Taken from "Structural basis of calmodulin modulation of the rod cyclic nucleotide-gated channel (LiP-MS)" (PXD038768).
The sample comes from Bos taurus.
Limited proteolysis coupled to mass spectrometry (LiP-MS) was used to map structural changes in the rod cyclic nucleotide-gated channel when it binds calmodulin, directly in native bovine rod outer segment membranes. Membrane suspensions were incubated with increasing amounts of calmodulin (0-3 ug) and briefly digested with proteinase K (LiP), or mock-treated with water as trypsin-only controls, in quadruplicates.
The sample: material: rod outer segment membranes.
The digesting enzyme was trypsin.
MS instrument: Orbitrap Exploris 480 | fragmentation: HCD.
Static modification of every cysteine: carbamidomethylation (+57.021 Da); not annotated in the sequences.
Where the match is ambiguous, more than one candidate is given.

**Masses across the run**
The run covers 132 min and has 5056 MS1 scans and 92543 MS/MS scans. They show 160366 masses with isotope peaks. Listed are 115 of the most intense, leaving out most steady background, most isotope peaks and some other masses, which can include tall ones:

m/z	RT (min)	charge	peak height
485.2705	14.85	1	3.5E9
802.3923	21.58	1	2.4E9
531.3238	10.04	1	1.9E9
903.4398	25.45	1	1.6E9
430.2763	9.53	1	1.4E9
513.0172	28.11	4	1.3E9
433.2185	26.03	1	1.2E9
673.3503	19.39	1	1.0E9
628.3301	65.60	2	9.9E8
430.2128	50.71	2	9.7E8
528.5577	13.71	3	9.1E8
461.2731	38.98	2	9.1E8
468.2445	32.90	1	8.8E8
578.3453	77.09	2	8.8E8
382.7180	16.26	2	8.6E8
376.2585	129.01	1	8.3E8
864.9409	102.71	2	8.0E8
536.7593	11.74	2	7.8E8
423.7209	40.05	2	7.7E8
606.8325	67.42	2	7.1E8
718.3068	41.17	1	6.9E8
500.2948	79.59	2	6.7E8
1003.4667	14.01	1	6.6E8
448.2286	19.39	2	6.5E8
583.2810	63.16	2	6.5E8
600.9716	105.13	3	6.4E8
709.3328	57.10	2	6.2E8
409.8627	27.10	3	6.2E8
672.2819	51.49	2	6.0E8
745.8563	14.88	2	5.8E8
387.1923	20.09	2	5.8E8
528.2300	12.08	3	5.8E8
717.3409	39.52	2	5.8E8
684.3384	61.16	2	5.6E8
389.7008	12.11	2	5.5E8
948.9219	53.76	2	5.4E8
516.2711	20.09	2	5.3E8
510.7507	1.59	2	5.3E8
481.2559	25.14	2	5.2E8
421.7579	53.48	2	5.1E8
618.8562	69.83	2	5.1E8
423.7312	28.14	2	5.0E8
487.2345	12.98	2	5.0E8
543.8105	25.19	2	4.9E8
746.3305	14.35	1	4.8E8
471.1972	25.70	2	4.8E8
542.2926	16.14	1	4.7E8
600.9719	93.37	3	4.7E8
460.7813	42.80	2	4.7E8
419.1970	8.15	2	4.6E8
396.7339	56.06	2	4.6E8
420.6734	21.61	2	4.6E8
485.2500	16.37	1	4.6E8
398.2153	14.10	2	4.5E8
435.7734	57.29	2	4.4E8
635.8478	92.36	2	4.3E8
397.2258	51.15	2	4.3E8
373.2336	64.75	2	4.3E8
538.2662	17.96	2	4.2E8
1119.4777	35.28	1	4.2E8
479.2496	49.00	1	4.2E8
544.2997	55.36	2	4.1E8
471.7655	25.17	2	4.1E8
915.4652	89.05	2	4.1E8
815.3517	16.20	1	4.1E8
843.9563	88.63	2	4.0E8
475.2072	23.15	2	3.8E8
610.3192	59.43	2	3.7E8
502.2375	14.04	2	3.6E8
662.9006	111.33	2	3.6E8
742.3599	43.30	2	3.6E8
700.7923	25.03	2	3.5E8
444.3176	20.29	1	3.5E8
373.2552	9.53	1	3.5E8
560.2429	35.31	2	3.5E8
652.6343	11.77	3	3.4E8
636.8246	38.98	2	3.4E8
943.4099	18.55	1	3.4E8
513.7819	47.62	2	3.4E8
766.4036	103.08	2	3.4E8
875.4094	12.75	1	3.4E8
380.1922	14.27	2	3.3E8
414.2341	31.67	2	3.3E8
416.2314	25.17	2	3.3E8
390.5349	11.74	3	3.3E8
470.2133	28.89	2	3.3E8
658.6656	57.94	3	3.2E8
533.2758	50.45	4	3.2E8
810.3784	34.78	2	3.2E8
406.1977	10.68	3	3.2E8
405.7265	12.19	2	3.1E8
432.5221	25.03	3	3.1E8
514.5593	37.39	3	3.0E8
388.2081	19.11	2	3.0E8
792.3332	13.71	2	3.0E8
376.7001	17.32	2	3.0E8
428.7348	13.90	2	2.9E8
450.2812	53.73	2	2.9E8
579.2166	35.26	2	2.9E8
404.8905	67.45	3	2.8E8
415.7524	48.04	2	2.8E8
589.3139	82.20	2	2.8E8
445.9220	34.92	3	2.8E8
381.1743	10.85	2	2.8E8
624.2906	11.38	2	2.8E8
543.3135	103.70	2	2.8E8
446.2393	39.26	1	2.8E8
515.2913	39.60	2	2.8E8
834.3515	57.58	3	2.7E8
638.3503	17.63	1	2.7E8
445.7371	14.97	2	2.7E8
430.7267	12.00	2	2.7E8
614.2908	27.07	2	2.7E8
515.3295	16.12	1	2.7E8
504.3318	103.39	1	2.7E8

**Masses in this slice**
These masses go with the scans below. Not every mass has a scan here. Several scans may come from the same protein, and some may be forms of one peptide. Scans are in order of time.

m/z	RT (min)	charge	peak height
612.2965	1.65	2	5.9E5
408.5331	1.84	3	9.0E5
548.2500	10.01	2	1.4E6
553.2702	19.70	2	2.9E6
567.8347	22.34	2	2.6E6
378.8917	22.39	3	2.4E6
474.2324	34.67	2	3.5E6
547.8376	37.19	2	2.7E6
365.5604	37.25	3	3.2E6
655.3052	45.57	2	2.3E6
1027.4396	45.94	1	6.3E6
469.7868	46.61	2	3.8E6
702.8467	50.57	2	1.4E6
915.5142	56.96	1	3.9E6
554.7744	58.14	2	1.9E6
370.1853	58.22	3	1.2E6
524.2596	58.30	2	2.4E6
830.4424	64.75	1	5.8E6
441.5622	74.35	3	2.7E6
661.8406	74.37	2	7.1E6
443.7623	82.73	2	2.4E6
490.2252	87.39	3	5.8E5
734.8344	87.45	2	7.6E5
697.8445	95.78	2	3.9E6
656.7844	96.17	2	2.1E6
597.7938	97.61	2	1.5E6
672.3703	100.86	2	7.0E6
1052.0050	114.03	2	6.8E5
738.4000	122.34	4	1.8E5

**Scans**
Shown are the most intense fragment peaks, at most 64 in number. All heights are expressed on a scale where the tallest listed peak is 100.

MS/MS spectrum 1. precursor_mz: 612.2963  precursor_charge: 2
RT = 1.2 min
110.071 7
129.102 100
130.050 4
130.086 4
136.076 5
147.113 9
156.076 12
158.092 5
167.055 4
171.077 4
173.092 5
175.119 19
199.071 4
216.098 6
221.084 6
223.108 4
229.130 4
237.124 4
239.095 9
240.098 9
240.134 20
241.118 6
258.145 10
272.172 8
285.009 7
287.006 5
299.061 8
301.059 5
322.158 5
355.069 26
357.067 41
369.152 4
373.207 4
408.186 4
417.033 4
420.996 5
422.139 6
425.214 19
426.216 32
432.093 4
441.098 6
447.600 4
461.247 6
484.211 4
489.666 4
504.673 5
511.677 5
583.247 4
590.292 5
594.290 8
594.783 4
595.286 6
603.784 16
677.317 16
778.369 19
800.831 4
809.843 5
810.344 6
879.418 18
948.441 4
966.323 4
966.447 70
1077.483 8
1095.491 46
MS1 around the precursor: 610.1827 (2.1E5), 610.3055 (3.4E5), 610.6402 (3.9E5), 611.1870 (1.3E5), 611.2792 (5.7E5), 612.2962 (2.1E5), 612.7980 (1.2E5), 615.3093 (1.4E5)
Fragment ions:
y1	175.119
y4	461.247
y5	590.292
y6	677.317
y7	778.369
y8	879.418
y9	966.447
y10	1095.491
b2	258.145
y1-NH3	158.092
y2-NH3	229.130
y9-H2O	948.441
y10-H2O	1077.483
b2-H2O	240.134
b2-NH3	241.118
precursor-NH3²⁺	603.784
Best hit: KESTTSEQSAR [0.99]
Source protein: ATP synthase F(1) complex subunit gamma, mitochondrial (ATP5F1C, P05631)

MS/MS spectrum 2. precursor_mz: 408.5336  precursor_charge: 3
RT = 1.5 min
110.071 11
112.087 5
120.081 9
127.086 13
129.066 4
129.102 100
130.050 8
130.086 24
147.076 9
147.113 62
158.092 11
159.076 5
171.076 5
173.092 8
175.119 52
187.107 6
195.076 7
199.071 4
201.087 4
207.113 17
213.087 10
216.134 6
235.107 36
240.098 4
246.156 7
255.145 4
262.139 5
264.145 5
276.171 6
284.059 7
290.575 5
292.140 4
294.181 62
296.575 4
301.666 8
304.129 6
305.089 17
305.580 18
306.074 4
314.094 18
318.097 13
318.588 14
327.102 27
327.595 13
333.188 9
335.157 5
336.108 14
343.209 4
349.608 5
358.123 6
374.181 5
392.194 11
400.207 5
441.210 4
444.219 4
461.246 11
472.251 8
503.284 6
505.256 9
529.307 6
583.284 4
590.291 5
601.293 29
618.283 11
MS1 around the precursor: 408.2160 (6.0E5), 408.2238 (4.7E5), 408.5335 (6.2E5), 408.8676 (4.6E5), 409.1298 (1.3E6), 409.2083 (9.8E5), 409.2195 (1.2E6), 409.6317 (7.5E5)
Same neutral mass as scan 1, at another charge and at about the same time. Shared peaks include that scan's y1, y4 and y5.
Fragment ions:
y1	175.119
y2	246.156
y3	333.188
y4	461.246
y5	590.291
b3²⁺	173.092
y1-NH3	158.092
y4-NH3	444.219
imm. R-NH3	112.087
Best hit: KESTTSEQSAR [0.90]
Source protein: ATP synthase F(1) complex subunit gamma, mitochondrial (ATP5F1C, P05631)

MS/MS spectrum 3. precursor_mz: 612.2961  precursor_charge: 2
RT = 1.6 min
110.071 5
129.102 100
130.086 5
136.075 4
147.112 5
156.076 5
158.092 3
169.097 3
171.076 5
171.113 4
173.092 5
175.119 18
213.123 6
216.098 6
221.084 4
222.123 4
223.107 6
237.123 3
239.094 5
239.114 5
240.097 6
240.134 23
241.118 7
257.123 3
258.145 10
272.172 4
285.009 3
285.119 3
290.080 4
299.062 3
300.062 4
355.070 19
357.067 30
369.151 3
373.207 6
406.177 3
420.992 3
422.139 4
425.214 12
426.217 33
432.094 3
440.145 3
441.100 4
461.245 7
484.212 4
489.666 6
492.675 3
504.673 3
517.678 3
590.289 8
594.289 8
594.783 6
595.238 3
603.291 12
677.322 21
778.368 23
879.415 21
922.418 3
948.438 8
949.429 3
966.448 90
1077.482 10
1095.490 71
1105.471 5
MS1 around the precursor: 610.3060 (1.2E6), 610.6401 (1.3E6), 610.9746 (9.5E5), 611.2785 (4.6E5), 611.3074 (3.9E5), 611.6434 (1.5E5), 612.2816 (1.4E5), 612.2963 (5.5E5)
The same precursor as scan 1 and at about the same time. Shared peaks include that scan's y1, y4, y5, y6, y7, y8, y9 and y10.
Fragment ions:
y1	175.119
y4	461.245
y5	590.289
y6	677.322
y7	778.368
y8	879.415
y9	966.448
y10	1095.490
b2	258.145
y1-NH3	158.092
y9-H2O	948.438
y9-NH3	949.429
y10-H2O	1077.482
b2-H2O	240.134
b2-NH3	241.118
precursor-H2O²⁺	603.291
int. QS	216.098
Best hit: KESTTSEQSAR [0.99]
Source protein: ATP synthase F(1) complex subunit gamma, mitochondrial (ATP5F1C, P05631)

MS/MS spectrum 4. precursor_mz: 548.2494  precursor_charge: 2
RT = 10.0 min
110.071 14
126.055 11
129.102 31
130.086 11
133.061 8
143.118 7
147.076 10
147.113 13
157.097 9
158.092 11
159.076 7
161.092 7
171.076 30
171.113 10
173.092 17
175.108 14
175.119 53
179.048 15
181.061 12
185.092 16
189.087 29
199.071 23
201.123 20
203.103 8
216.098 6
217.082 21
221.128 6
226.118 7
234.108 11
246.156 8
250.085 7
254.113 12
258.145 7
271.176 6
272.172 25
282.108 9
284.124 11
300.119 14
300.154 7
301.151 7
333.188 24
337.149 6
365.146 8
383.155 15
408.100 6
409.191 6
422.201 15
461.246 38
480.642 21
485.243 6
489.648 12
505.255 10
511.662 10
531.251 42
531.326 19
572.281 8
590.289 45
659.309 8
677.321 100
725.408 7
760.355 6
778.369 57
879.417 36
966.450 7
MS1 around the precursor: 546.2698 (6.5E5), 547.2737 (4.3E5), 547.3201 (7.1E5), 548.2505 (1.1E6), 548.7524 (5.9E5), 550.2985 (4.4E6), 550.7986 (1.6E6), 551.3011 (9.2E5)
Relative to scan 3, the neutral mass is about 128.09 Da lighter. The peaks in common include scan 3's y1, y4, y5, y6, y7, y8 and y9.
Fragment ions:
y1	175.119
y2	246.156
y3	333.188
y4	461.246
y5	590.289
y6	677.321
y7	778.369
y8	879.417
y9	966.450
b2	217.082
y1-NH3	158.092
y5-H2O	572.281
y6-H2O	659.309
y7-H2O	760.355
b2-H2O	199.071
b3-H2O	300.119
a2	189.087
int. SA	159.076
int. TT-CO	175.108
int. TT-H2O	185.092
int. TT	203.103
int. QS	216.098
Best hit: ESTTSEQSAR [0.99]
Source protein: ATP synthase F(1) complex subunit gamma, mitochondrial (ATP5F1C, P05631)

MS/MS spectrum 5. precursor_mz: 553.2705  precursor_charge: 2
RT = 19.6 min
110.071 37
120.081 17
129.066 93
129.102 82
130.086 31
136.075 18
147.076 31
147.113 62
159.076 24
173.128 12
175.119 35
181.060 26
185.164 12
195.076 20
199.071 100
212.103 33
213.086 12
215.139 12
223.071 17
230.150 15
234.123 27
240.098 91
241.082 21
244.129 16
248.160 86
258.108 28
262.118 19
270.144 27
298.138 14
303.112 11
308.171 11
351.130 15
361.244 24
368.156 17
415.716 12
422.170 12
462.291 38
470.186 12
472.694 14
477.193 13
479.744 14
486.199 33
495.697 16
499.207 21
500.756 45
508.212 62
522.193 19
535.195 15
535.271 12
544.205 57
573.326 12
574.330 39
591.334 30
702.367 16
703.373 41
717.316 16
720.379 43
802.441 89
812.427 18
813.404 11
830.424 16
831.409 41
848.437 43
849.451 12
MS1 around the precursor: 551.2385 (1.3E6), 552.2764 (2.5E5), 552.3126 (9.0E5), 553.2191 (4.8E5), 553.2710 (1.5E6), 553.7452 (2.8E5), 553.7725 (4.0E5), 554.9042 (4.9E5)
Fragment ions:
y1	147.113
y2	248.160
y3	361.244
y4	462.291
y5	591.334
y6	720.379
y7	848.437
b2	258.108
y1-H2O	129.102
y1-NH3	130.086
y2-H2O	230.150
y5-H2O	573.326
y6-H2O	702.367
y7-H2O	830.424
y7-NH3	831.409
y7-H2O²⁺	415.716
y8-H2O²⁺	479.744
b2-H2O	240.098
b2-NH3	241.082
b3-H2O	368.156
Best hit: EQQEETITK [0.99]
Source protein: PRA1 family protein 3 (ARL6IP5, Q5E9M1)

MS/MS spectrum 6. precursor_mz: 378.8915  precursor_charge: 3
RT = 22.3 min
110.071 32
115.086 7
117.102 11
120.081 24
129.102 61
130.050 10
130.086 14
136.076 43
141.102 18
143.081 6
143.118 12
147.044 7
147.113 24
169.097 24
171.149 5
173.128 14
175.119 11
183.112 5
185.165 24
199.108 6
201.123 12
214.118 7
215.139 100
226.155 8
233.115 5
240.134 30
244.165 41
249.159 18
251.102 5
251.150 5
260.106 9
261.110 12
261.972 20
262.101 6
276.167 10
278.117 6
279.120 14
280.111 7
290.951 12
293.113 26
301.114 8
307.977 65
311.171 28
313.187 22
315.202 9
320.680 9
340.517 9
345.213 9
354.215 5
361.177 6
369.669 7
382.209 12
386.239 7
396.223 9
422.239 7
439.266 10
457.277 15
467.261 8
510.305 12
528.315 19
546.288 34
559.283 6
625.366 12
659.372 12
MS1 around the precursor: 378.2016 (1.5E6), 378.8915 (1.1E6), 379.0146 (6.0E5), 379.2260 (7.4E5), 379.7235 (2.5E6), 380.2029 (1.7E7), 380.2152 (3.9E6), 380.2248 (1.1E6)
Fragment ions:
y1	147.113
y2	244.165
y3	315.202
y4	386.239
y5	457.277
y6	528.315
y7	625.366
y7²⁺	313.187
b5	439.266
b6	510.305
y1-H2O	129.102
y1-NH3	130.086
y2-H2O	226.155
b2-NH3	183.112
b5-NH3	422.239
Best hit: AKPAAAPAAAAPK [0.99]
Source protein: Dihydrolipoyllysine-residue succinyltransferase component of 2-oxoglutarate dehydrogenase complex, mitochondrial (DLST, P11179)

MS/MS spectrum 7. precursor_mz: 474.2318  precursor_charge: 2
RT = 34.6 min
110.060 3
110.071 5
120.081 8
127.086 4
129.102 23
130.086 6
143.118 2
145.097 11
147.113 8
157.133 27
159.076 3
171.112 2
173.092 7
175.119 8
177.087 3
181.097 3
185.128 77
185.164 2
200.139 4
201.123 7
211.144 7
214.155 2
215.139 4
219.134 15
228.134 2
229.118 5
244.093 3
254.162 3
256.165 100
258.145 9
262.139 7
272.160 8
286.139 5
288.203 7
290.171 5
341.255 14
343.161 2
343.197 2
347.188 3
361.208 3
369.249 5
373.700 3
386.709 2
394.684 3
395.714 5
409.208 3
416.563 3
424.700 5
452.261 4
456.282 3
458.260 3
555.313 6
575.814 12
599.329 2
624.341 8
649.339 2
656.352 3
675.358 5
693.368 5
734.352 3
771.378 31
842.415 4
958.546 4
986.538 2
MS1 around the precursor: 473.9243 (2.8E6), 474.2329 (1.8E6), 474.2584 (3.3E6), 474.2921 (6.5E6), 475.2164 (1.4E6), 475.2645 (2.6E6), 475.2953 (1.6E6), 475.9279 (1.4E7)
Fragment ions:
y2	177.087
b2	254.162
b4	452.261
b5	599.329
b6	656.352
b7	771.378
b8	842.415
y2-H2O	159.076
imm. F	120.081
Best hit: RPPTFGDAS [0.85]
Source protein: ATP synthase F(1) complex subunit gamma, mitochondrial (ATP5F1C, P05631)

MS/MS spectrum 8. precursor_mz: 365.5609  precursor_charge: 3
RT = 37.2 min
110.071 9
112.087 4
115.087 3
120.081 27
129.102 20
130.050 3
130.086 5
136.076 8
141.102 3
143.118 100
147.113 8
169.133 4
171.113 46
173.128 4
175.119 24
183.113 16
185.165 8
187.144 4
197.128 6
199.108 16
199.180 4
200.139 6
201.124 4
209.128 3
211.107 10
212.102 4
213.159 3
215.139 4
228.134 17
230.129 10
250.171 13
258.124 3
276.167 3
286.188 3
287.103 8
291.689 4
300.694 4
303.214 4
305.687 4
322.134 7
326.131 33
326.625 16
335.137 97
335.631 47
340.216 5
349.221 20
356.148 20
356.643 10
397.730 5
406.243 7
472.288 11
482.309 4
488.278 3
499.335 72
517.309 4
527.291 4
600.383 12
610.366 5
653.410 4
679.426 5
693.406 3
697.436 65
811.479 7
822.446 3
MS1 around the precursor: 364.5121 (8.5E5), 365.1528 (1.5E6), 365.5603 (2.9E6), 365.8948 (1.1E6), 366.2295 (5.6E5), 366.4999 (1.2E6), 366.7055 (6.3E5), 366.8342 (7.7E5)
Fragment ions:
y1	175.119
y2	303.214
y4	499.335
y4²⁺	250.171
y5	600.383
y5²⁺	300.694
y6	697.436
y6²⁺	349.221
y7	811.479
y7²⁺	406.243
b2	171.113
y2-NH3	286.188
y4-NH3	482.309
y5-H2O²⁺	291.689
y6-H2O	679.426
y6-H2O²⁺	340.216
y7-NH3²⁺	397.730
a2	143.118
int. PV-CO	169.133
int. VL-CO	185.165
int. PV	197.128
int. PT	199.108
int. LN-CO	200.139
int. NP	212.102
int. VL	213.159
int. LN	228.134
imm. R-NH3	112.087
Best hit: AVLNPTPVKR [0.99]
Source protein: Rho-related GTP-binding protein RhoG (RHOG, Q1RMI2)

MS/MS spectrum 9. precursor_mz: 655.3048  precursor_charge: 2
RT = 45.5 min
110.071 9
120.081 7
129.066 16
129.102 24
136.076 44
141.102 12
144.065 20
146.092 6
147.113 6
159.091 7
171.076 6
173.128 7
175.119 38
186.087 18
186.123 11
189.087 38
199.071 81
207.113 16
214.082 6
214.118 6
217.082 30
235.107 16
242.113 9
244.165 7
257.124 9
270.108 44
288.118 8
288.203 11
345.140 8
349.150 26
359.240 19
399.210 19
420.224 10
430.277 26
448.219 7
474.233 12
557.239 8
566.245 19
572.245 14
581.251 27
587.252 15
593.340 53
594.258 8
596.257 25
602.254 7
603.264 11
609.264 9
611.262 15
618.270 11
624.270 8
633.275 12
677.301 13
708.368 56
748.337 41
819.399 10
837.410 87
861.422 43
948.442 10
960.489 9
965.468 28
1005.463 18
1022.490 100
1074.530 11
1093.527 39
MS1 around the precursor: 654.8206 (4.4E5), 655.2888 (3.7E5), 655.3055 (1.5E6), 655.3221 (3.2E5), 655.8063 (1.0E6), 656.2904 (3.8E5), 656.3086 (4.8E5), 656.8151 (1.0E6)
Fragment ions: no ion series assigned
Best hit: unidentified
Part of the spectrum fits: YANVIAYDHSR [z=2] - y1 175.119, b2 235.107, b3 349.150, y3 399.210, b4 448.219, y5 677.301, y6 748.337, y7 861.422, y8 960.489, y9 1074.530

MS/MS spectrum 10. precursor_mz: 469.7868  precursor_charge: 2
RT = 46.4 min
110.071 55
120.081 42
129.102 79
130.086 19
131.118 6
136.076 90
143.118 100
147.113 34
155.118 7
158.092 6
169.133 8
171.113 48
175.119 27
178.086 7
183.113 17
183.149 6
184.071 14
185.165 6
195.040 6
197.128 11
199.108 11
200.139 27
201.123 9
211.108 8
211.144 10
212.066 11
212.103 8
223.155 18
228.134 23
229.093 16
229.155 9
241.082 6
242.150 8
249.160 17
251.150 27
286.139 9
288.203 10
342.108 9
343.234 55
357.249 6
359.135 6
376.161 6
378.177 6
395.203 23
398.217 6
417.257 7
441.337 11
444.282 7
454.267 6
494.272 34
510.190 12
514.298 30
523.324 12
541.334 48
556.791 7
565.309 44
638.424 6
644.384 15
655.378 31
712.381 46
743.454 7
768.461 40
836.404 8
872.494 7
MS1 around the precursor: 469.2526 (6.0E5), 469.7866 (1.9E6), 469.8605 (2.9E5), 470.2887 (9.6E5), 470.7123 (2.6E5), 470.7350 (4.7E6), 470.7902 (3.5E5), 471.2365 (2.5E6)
Relative to scan 8, this peptide measures about 156.10 Da lighter. Recurring here: scan 8's b2. Shifted by that mass: that scan's y2 to 147.113 (y1 here), y4 to 343.234 (y3 here), y5 to 444.282 (y4 here), y6 to 541.334 (y5 here), y7 to 655.378 (y6 here).
Fragment ions:
y1	147.113
y3	343.234
y4	444.282
y5	541.334
y6	655.378
y7	768.461
b2	171.113
y1-H2O	129.102
y1-NH3	130.086
y2-NH3	229.155
y5-H2O	523.324
a2	143.118
Best hit: AVLNPTPVK [0.99]
Source protein: Rho-related GTP-binding protein RhoG (RHOG, Q1RMI2)
Likely co-fragmented peptide: NNFAVGYR [z=2] - y1 175.119, b2 229.093, b3 376.161, y3 395.203, y4 494.272, y5 565.309, y6 712.381

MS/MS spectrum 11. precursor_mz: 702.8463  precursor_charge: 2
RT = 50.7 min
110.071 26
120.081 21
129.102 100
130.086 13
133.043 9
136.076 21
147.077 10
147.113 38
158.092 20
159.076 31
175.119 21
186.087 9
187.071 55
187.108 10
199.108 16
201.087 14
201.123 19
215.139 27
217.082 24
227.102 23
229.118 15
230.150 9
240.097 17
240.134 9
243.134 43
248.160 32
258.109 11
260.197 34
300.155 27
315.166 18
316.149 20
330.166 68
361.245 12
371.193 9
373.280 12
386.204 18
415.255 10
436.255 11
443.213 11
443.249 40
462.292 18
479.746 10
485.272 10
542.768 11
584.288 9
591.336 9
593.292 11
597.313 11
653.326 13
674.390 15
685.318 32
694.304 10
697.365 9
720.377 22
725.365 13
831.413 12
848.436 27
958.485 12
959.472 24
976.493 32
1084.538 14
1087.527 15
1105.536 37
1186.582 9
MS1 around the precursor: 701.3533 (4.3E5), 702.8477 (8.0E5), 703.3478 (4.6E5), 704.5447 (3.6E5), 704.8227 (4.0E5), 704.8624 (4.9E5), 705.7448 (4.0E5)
Against scan 5, this peptide measures about 299.15 Da heavier. Shared peaks include scan 5's y1, y2, y3, y4, y5, y6 and y7.
Fragment ions:
y1	147.113
y2	248.160
y3	361.245
y4	462.292
y5	591.336
y6	720.377
y7	848.436
y8	976.493
y9	1105.536
b2	187.071
b3	300.155
b6	685.318
y1-H2O	129.102
y1-NH3	130.086
y2-H2O	230.150
y7-NH3	831.413
y8-H2O	958.485
y8-NH3	959.472
y8-H2O²⁺	479.746
y9-H2O	1087.527
a2	159.076
int. LEQ	371.193
Best hit: DALEQQEETITK [0.99]
Source protein: PRA1 family protein 3 (ARL6IP5, Q5E9M1)

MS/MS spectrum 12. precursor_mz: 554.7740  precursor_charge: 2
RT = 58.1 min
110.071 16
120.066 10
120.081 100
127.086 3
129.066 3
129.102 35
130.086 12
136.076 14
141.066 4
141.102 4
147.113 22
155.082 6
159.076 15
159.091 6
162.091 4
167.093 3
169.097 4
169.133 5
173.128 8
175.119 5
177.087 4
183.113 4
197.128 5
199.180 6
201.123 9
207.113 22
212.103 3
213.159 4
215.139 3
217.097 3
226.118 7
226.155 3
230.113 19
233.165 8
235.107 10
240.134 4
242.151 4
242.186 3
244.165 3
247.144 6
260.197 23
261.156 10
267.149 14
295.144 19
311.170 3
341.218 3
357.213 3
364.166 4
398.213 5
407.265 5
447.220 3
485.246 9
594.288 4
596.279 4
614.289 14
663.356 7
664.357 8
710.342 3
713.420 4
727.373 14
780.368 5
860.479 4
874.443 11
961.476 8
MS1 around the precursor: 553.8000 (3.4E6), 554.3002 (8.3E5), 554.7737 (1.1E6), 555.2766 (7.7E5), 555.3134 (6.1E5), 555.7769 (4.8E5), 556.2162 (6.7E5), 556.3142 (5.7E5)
Fragment ions:
y1	147.113
y2	261.156
y3	398.213
y4	485.246
y5	614.289
y6	727.373
y7	874.443
y8	961.476
b2	235.107
y1-H2O	129.102
y1-NH3	130.086
y5-H2O	596.279
y6-NH3	710.342
b2-H2O	217.097
b3-H2O	364.166
a2	207.113
imm. H	110.071
imm. F	120.081
Best hit: FSFLESHNK [0.99]
Source protein: Astrocytic phosphoprotein PEA-15 (PEA15, Q0VCY8)

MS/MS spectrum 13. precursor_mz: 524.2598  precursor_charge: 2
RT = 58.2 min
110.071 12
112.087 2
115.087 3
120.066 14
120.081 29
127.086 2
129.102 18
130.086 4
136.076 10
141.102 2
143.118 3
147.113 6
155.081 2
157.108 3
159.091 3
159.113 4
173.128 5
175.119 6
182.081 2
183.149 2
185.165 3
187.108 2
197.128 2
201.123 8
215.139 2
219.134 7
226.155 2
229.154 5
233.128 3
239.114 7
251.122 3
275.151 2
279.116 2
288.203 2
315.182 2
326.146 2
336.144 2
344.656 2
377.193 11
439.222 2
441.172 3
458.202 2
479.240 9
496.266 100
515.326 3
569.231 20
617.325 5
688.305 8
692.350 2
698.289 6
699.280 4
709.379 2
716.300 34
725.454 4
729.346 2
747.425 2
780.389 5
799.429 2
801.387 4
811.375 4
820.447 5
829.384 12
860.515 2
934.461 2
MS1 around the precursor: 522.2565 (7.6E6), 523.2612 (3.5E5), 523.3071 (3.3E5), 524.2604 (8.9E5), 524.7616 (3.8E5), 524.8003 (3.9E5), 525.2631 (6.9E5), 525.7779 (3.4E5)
Fragment ions:
y1	120.066
y2	219.134
b2	239.114
b3	326.146
b4	441.172
b5	569.231
b6	716.300
b7	829.384
y2-H2O	201.123
b6-H2O	698.289
b6-NH3	699.280
b7-H2O	811.375
a6	688.305
a7	801.387
imm. H	110.071
imm. F	120.081
Best hit: THSDQFLVT [0.99]
Source protein: ATP synthase F(1) complex subunit gamma, mitochondrial (ATP5F1C, P05631)

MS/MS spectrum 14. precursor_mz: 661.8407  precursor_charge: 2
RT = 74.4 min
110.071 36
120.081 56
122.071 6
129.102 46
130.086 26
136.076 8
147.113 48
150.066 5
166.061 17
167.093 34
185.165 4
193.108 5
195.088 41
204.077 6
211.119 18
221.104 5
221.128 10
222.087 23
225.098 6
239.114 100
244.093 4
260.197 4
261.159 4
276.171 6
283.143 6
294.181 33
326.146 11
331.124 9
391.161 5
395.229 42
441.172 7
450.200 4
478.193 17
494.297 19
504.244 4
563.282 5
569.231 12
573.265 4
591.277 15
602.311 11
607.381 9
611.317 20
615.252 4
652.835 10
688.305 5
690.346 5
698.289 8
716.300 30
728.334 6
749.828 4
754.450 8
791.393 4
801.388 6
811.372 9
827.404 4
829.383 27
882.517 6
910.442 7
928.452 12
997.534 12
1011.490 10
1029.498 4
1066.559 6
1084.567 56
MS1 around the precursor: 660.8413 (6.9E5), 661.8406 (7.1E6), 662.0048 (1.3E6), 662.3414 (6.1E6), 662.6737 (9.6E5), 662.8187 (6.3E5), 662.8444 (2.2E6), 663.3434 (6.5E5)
Compared with scan 13, the neutral mass is about 275.16 Da heavier. Shared peaks include that scan's b2, b3, b4, b5, b6 and b7. Moved by the same mass: scan 13's y1 to 395.229 (y3 here), y2 to 494.297 (y4 here).
Fragment ions:
y1	147.113
y2	294.181
y3	395.229
y4	494.297
y5	607.381
y6	754.450
y8	997.534
y9	1084.567
y10²⁺	611.317
b2	239.114
b3	326.146
b4	441.172
b5	569.231
b6	716.300
b7	829.383
b8	928.452
b9	1029.498
y1-H2O	129.102
y1-NH3	130.086
y2-H2O	276.171
y9-H2O	1066.559
y10-H2O²⁺	602.311
b2-H2O	221.104
b6-H2O	698.289
b7-H2O	811.372
b8-H2O	910.442
b9-H2O	1011.490
a2	211.119
a6	688.305
a7	801.388
precursor-H2O²⁺	652.835
int. HS	225.098
int. DQ	244.093
int. FL	261.159
int. SDQ	331.124
int. DQF	391.161
int. SDQF	478.193
int. DQFL	504.244
imm. H	110.071
imm. F	120.081
Best hit: THSDQFLVTFK [0.99]
Source protein: ATP synthase F(1) complex subunit gamma, mitochondrial (ATP5F1C, P05631)

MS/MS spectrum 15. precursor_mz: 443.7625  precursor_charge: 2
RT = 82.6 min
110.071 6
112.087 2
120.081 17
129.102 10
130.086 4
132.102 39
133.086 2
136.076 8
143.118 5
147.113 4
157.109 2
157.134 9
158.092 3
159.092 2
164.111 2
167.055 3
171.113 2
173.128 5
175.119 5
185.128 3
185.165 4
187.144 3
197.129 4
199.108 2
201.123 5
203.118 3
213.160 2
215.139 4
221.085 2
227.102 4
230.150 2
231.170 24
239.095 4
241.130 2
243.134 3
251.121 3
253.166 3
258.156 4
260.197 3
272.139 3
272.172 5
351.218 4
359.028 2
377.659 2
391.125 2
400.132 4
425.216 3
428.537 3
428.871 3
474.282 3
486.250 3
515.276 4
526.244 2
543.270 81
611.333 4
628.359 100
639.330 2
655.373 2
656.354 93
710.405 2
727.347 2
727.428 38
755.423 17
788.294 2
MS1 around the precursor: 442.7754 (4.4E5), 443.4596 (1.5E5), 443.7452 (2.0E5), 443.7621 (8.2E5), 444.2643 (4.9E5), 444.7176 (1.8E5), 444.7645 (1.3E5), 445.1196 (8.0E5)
Fragment ions:
y1	132.102
y2	231.170
b2	258.156
b4	486.250
b5	543.270
b5²⁺	272.139
b6	656.354
b7	755.423
y2-H2O	213.160
b2-NH3	241.130
b5-NH3	526.244
b6-NH3	639.330
a5	515.276
a6	628.359
a7	727.428
int. GI-CO	143.118
int. GI	171.113
int. TP	199.108
imm. R-NH3	112.087
Best hit: RTPMGIVL [0.98]
Source protein: PRA1 family protein 3 (ARL6IP5, Q5E9M1)

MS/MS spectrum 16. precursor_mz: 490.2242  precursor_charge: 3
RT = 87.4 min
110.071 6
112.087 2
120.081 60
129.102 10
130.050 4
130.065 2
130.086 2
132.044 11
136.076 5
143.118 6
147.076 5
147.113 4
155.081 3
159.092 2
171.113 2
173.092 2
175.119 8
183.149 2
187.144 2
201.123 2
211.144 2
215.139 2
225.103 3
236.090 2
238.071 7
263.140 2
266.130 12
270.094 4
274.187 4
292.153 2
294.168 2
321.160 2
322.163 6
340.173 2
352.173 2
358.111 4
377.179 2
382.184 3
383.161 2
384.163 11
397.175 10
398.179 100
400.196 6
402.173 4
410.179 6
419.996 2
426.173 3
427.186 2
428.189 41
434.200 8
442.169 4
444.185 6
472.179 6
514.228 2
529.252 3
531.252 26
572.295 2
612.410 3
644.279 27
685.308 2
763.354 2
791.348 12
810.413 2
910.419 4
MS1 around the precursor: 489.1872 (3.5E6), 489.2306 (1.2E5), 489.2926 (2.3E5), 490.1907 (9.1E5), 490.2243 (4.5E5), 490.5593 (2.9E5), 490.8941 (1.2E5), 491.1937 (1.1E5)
Fragment ions:
y1	175.119
y3	377.179
y4	434.200
y5	531.252
y5²⁺	266.130
b4	529.252
b5	644.279
b6	791.348
y5-NH3	514.228
a6	763.354
imm. R-NH3	112.087
imm. F	120.081
imm. W	159.092
Best hit: RAWDDFFPGSDR [0.99]
Source protein: PRA1 family protein 3 (ARL6IP5, Q5E9M1)

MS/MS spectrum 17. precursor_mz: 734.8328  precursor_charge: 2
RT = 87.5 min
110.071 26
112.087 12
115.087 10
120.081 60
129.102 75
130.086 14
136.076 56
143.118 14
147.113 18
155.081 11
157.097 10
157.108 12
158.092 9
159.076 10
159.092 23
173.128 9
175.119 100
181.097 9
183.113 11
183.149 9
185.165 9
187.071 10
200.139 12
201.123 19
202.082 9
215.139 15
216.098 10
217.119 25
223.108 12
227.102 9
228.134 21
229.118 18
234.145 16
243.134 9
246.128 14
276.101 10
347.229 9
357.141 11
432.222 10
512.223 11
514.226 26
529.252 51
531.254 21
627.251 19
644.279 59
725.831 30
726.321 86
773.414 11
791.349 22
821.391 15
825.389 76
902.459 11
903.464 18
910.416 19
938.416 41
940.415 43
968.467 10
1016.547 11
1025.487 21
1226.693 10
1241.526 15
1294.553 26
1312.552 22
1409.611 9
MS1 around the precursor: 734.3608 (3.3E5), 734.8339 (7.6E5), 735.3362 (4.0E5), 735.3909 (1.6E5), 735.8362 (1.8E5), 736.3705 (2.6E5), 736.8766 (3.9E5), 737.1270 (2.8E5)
Same neutral mass as scan 16, at another charge and at about the same time. The peaks in common include scan 16's b4, b5, b6, y1 and y5.
Fragment ions:
y1	175.119
y5	531.254
y7	825.389
y8	940.415
y10	1241.526
y11	1312.552
b4	529.252
b5	644.279
b6	791.349
b7	938.416
b11	1294.553
y1-H2O	157.108
y1-NH3	158.092
y5-NH3	514.226
b4-NH3	512.223
b5-NH3	627.251
a7	910.416
precursor-H2O²⁺	725.831
precursor-NH3²⁺	726.321
int. PG	155.081
int. PGSD	357.141
imm. R-NH3	112.087
imm. F	120.081
imm. W	159.092
Best hit: RAWDDFFPGSDR [0.99]
Source protein: PRA1 family protein 3 (ARL6IP5, Q5E9M1)

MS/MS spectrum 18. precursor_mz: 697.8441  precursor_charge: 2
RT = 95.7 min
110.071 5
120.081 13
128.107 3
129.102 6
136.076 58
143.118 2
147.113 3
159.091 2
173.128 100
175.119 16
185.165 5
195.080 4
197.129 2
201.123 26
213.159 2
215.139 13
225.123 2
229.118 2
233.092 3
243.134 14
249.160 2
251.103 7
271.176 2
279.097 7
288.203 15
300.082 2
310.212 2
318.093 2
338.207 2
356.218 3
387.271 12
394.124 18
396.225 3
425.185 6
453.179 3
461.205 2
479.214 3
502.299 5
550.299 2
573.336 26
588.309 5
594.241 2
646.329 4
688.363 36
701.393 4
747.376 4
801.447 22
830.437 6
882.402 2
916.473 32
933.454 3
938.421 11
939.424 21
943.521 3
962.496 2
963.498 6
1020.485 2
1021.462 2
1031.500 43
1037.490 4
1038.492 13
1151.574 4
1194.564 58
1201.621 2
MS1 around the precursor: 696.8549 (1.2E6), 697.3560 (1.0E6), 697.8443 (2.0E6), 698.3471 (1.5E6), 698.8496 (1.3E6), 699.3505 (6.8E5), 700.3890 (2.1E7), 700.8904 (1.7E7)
Fragment ions:
y1	175.119
y2	288.203
y3	387.271
y4	502.299
y5	573.336
y6	688.363
y7	801.447
y8	916.473
y9	1031.500
y10	1194.564
b2	201.123
b4	479.214
b5	594.241
y2-NH3	271.176
b4-H2O	461.205
a2	173.128
int. VL-CO	185.165
int. VL	213.159
int. DI	229.118
int. YD-CO	251.103
int. YD	279.097
int. YDD	394.124
imm. Y	136.076
Best hit: SIYDDIDADVLR [0.99]
Source protein: ATP synthase F(1) complex subunit gamma, mitochondrial (ATP5F1C, P05631)

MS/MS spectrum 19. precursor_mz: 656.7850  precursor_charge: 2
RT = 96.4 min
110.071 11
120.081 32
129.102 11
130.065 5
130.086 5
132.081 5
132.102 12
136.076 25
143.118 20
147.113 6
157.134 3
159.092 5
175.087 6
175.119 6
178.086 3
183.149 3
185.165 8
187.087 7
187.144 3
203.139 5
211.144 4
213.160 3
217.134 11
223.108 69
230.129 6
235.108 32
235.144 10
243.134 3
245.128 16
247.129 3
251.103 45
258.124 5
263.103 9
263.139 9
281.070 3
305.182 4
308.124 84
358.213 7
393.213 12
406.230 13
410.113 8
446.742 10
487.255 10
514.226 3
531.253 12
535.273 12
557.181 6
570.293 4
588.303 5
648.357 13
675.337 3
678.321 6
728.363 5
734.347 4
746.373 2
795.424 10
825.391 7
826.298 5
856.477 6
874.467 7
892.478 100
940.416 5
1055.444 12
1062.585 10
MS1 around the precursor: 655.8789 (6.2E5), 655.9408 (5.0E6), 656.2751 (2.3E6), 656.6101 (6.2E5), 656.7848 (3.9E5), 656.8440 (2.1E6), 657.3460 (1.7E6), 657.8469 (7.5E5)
Against scan 17, this peptide measures about 156.10 Da lighter. Shared peaks include scan 17's y1, y5, y7 and y8.
Fragment ions:
y1	175.119
y5	531.253
y6	678.321
y7	825.391
y8	940.416
y9	1055.444
b2	258.124
y5-NH3	514.226
a2	230.129
imm. F	120.081
imm. W	159.092
Best hit: AWDDFFPGSDR [0.90]
Source protein: PRA1 family protein 3 (ARL6IP5, Q5E9M1)
Likely co-fragmented peptide: SYGIPFIETSAK [z=2] - y1 147.113, b2 251.103, y3 305.182, b3 308.124, y4 406.230, y5 535.273, y6 648.357, y7 795.424, y8 892.478, y10 1062.585

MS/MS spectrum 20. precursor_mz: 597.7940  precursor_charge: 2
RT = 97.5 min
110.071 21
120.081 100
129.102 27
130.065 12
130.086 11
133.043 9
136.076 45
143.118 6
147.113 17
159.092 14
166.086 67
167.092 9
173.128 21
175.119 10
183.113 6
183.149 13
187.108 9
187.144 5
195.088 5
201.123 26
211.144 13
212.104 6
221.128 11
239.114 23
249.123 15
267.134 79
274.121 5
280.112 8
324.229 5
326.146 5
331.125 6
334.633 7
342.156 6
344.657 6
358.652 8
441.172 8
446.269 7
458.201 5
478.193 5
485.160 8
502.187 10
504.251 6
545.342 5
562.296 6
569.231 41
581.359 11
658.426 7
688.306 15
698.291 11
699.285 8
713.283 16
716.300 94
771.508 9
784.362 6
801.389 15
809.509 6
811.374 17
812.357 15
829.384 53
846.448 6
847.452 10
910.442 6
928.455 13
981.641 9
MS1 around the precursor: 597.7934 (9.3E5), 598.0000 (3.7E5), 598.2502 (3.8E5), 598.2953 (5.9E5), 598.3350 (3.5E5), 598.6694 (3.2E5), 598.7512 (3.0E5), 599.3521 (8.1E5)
Compared with scan 14, the neutral mass is about 128.09 Da lighter. Recurring here: that scan's b2, b3, b4, b5, b6, b7 and b8. Shifted by that mass: scan 14's y2 to 166.086 (y1 here), y3 to 267.134 (y2 here).
Fragment ions:
y1	166.086
y2	267.134
b2	239.114
b3	326.146
b4	441.172
b5	569.231
b6	716.300
b6²⁺	358.652
b7	829.384
b8	928.455
y2-H2O	249.123
b6-H2O	698.291
b7-H2O	811.374
b7-NH3	812.357
b8-H2O	910.442
a6	688.306
a7	801.389
int. VT-CO	173.128
int. VT-H2O	183.113
int. VT	201.123
int. SDQ	331.125
int. SDQF	478.193
imm. H	110.071
imm. F	120.081
Best hit: THSDQFLVTF [0.99]
Source protein: ATP synthase F(1) complex subunit gamma, mitochondrial (ATP5F1C, P05631)

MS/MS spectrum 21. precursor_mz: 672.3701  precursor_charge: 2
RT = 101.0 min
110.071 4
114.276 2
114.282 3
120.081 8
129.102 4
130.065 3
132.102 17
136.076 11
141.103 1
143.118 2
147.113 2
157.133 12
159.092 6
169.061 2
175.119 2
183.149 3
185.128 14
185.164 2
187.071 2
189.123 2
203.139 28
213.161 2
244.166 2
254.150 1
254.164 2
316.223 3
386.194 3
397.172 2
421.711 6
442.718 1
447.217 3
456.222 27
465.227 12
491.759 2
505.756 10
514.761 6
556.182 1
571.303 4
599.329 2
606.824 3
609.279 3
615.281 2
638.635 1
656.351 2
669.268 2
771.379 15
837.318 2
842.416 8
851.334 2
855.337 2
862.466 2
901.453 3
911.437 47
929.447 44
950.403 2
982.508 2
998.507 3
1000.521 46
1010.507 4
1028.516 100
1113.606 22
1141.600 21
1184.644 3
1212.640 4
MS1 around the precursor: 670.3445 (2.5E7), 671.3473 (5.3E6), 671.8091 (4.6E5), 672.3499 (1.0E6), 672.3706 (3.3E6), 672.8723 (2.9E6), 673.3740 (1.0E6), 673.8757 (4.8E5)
Relative to scan 7, the neutral mass is about 396.28 Da heavier. The peaks in common include scan 7's b2, b5, b6, b7 and b8.
Fragment ions:
y1	132.102
y2	203.139
y3	316.223
b2	254.164
b5	599.329
b6	656.351
b7	771.379
b7²⁺	386.194
b8	842.416
b8²⁺	421.711
b9	929.447
b9²⁺	465.227
b10	1028.516
b10²⁺	514.761
b11	1141.600
b11²⁺	571.303
b12	1212.640
b12²⁺	606.824
y2-H2O	185.128
b9-H2O	911.437
b9-H2O²⁺	456.222
b10-H2O	1010.507
b10-H2O²⁺	505.756
a9	901.453
a10	1000.521
a11	1113.606
a12	1184.644
int. VI-CO	185.164
int. DA	187.071
int. VI	213.161
int. PPTFGD	615.281
imm. F	120.081
Best hit: RPPTFGDASVIAL [0.99]
Source protein: ATP synthase F(1) complex subunit gamma, mitochondrial (ATP5F1C, P05631)

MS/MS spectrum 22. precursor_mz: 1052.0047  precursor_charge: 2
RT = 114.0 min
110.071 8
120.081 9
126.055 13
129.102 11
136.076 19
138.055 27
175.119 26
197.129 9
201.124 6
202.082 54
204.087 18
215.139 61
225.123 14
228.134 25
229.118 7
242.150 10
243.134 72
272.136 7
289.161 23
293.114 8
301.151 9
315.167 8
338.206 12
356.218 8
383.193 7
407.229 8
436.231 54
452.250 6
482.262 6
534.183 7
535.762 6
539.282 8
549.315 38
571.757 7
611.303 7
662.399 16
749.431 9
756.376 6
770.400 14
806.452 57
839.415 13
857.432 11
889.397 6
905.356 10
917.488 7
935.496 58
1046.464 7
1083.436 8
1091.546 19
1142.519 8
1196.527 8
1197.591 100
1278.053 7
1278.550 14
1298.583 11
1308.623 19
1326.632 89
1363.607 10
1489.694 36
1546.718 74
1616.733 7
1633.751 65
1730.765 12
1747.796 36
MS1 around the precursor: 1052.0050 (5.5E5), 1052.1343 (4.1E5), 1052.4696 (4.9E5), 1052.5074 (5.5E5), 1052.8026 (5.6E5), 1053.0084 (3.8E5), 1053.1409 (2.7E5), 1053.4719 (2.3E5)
Fragment ions:
y1	175.119
y2	289.161
y3	436.231
y4	549.315
y5	662.399
y6	749.431
y7	806.452
y8	935.496
y10	1197.591
y11	1326.632
y12	1489.694
y13	1546.718
y14	1633.751
y15	1747.796
b2	243.134
b3	356.218
y2-NH3	272.136
y8-H2O	917.488
y11-H2O	1308.623
y14-NH3	1616.733
y15-NH3	1730.765
b2-H2O	225.123
b3-H2O	338.206
b4-H2O	452.250
b5-H2O	539.282
b8-NH3	889.397
a2	215.139
int. SI	201.124
int. NS	202.082
int. LN	228.134
int. YE	293.114
int. LNS	315.167
imm. F	120.081
imm. Y	136.076
Best hit: ELLNSGYEFDEGSIIFNR [0.99]
Source protein: ATP synthase F(1) complex subunit gamma, mitochondrial (ATP5F1C, P05631)

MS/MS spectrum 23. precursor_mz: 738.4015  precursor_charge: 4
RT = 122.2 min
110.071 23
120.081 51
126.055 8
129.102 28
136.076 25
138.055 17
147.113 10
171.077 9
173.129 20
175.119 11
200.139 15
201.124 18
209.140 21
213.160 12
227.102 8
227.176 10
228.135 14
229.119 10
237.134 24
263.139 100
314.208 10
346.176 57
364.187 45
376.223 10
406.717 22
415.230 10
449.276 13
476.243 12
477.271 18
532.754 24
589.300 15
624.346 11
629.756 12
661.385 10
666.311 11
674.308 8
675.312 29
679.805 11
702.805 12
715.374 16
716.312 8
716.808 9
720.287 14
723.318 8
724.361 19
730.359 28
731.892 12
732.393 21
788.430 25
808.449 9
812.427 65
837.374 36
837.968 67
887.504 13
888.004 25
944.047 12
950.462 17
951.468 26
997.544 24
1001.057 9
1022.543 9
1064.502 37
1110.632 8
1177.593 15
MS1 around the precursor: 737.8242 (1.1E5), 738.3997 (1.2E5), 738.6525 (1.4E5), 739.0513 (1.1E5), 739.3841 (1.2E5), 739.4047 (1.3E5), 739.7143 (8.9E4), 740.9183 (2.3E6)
Fragment ions:
y1	175.119
y6	715.374
y7	812.427
y7²⁺	406.717
y9	997.544
y10	1110.632
y11²⁺	624.346
y13²⁺	731.892
y15²⁺	837.968
y16²⁺	887.504
y17²⁺	944.047
b8	837.374
b9	950.462
b10	1064.502
b10²⁺	532.754
b11	1177.593
b11²⁺	589.300
b15²⁺	788.430
imm. H	110.071
y13²⁺ iso1	732.393
y16²⁺ iso1	888.004
Best hit: DSGHPETLINLVVLSQHLGKPPEVTNR [0.99]
Source protein: Coatomer subunit epsilon (COPE, Q28104)

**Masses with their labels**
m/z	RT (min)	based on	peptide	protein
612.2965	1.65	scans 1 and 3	KESTTSEQSAR	ATP5F1C
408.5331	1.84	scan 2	KESTTSEQSAR	ATP5F1C
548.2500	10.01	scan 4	ESTTSEQSAR	ATP5F1C
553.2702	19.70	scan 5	EQQEETITK	ARL6IP5
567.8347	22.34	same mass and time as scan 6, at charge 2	AKPAAAPAAAAPK	DLST
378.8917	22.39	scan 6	AKPAAAPAAAAPK	DLST
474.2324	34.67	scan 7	RPPTFGDAS	ATP5F1C
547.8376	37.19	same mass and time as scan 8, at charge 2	AVLNPTPVKR	RHOG
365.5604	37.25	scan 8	AVLNPTPVKR	RHOG
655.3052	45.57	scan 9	unlabelled	-
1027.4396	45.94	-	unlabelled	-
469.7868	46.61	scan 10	AVLNPTPVK	RHOG
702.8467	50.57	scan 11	DALEQQEETITK	ARL6IP5
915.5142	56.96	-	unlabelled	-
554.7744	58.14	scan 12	FSFLESHNK	PEA15
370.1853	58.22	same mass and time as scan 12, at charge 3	FSFLESHNK	PEA15
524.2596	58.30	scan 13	THSDQFLVT	ATP5F1C
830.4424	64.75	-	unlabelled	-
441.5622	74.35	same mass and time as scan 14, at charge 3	THSDQFLVTFK	ATP5F1C
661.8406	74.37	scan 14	THSDQFLVTFK	ATP5F1C
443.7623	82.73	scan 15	RTPMGIVL	ARL6IP5
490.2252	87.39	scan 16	RAWDDFFPGSDR	ARL6IP5
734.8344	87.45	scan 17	RAWDDFFPGSDR	ARL6IP5
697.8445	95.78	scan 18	SIYDDIDADVLR	ATP5F1C
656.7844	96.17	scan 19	AWDDFFPGSDR	ARL6IP5
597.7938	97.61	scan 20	THSDQFLVTF	ATP5F1C
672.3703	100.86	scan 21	RPPTFGDASVIAL	ATP5F1C
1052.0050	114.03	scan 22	ELLNSGYEFDEGSIIFNR	ATP5F1C
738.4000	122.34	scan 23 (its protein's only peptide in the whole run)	DSGHPETLINLVVLSQHLGKPPEVTNR	COPE (rests on one peptide)

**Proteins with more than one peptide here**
- Scans 1, 2, 3, 4, 7, 13, 14, 18, 20, 21 and 22: 9 peptides of ATP synthase F(1) complex subunit gamma, mitochondrial (ATP5F1C, P05631). These scans cover residues 144-154, 159-189, 216-227 and 243-253 of its 298 residues.
- Scans 5, 11, 15, 16, 17 and 19: 5 peptides of PRA1 family protein 3 (ARL6IP5, Q5E9M1). These scans cover residues 9-20 and 159-178 of its 188 residues.
- Scans 8 and 10: 2 peptides of Rho-related GTP-binding protein RhoG (RHOG, Q1RMI2). These scans cover residues 175-184 of its 191 residues.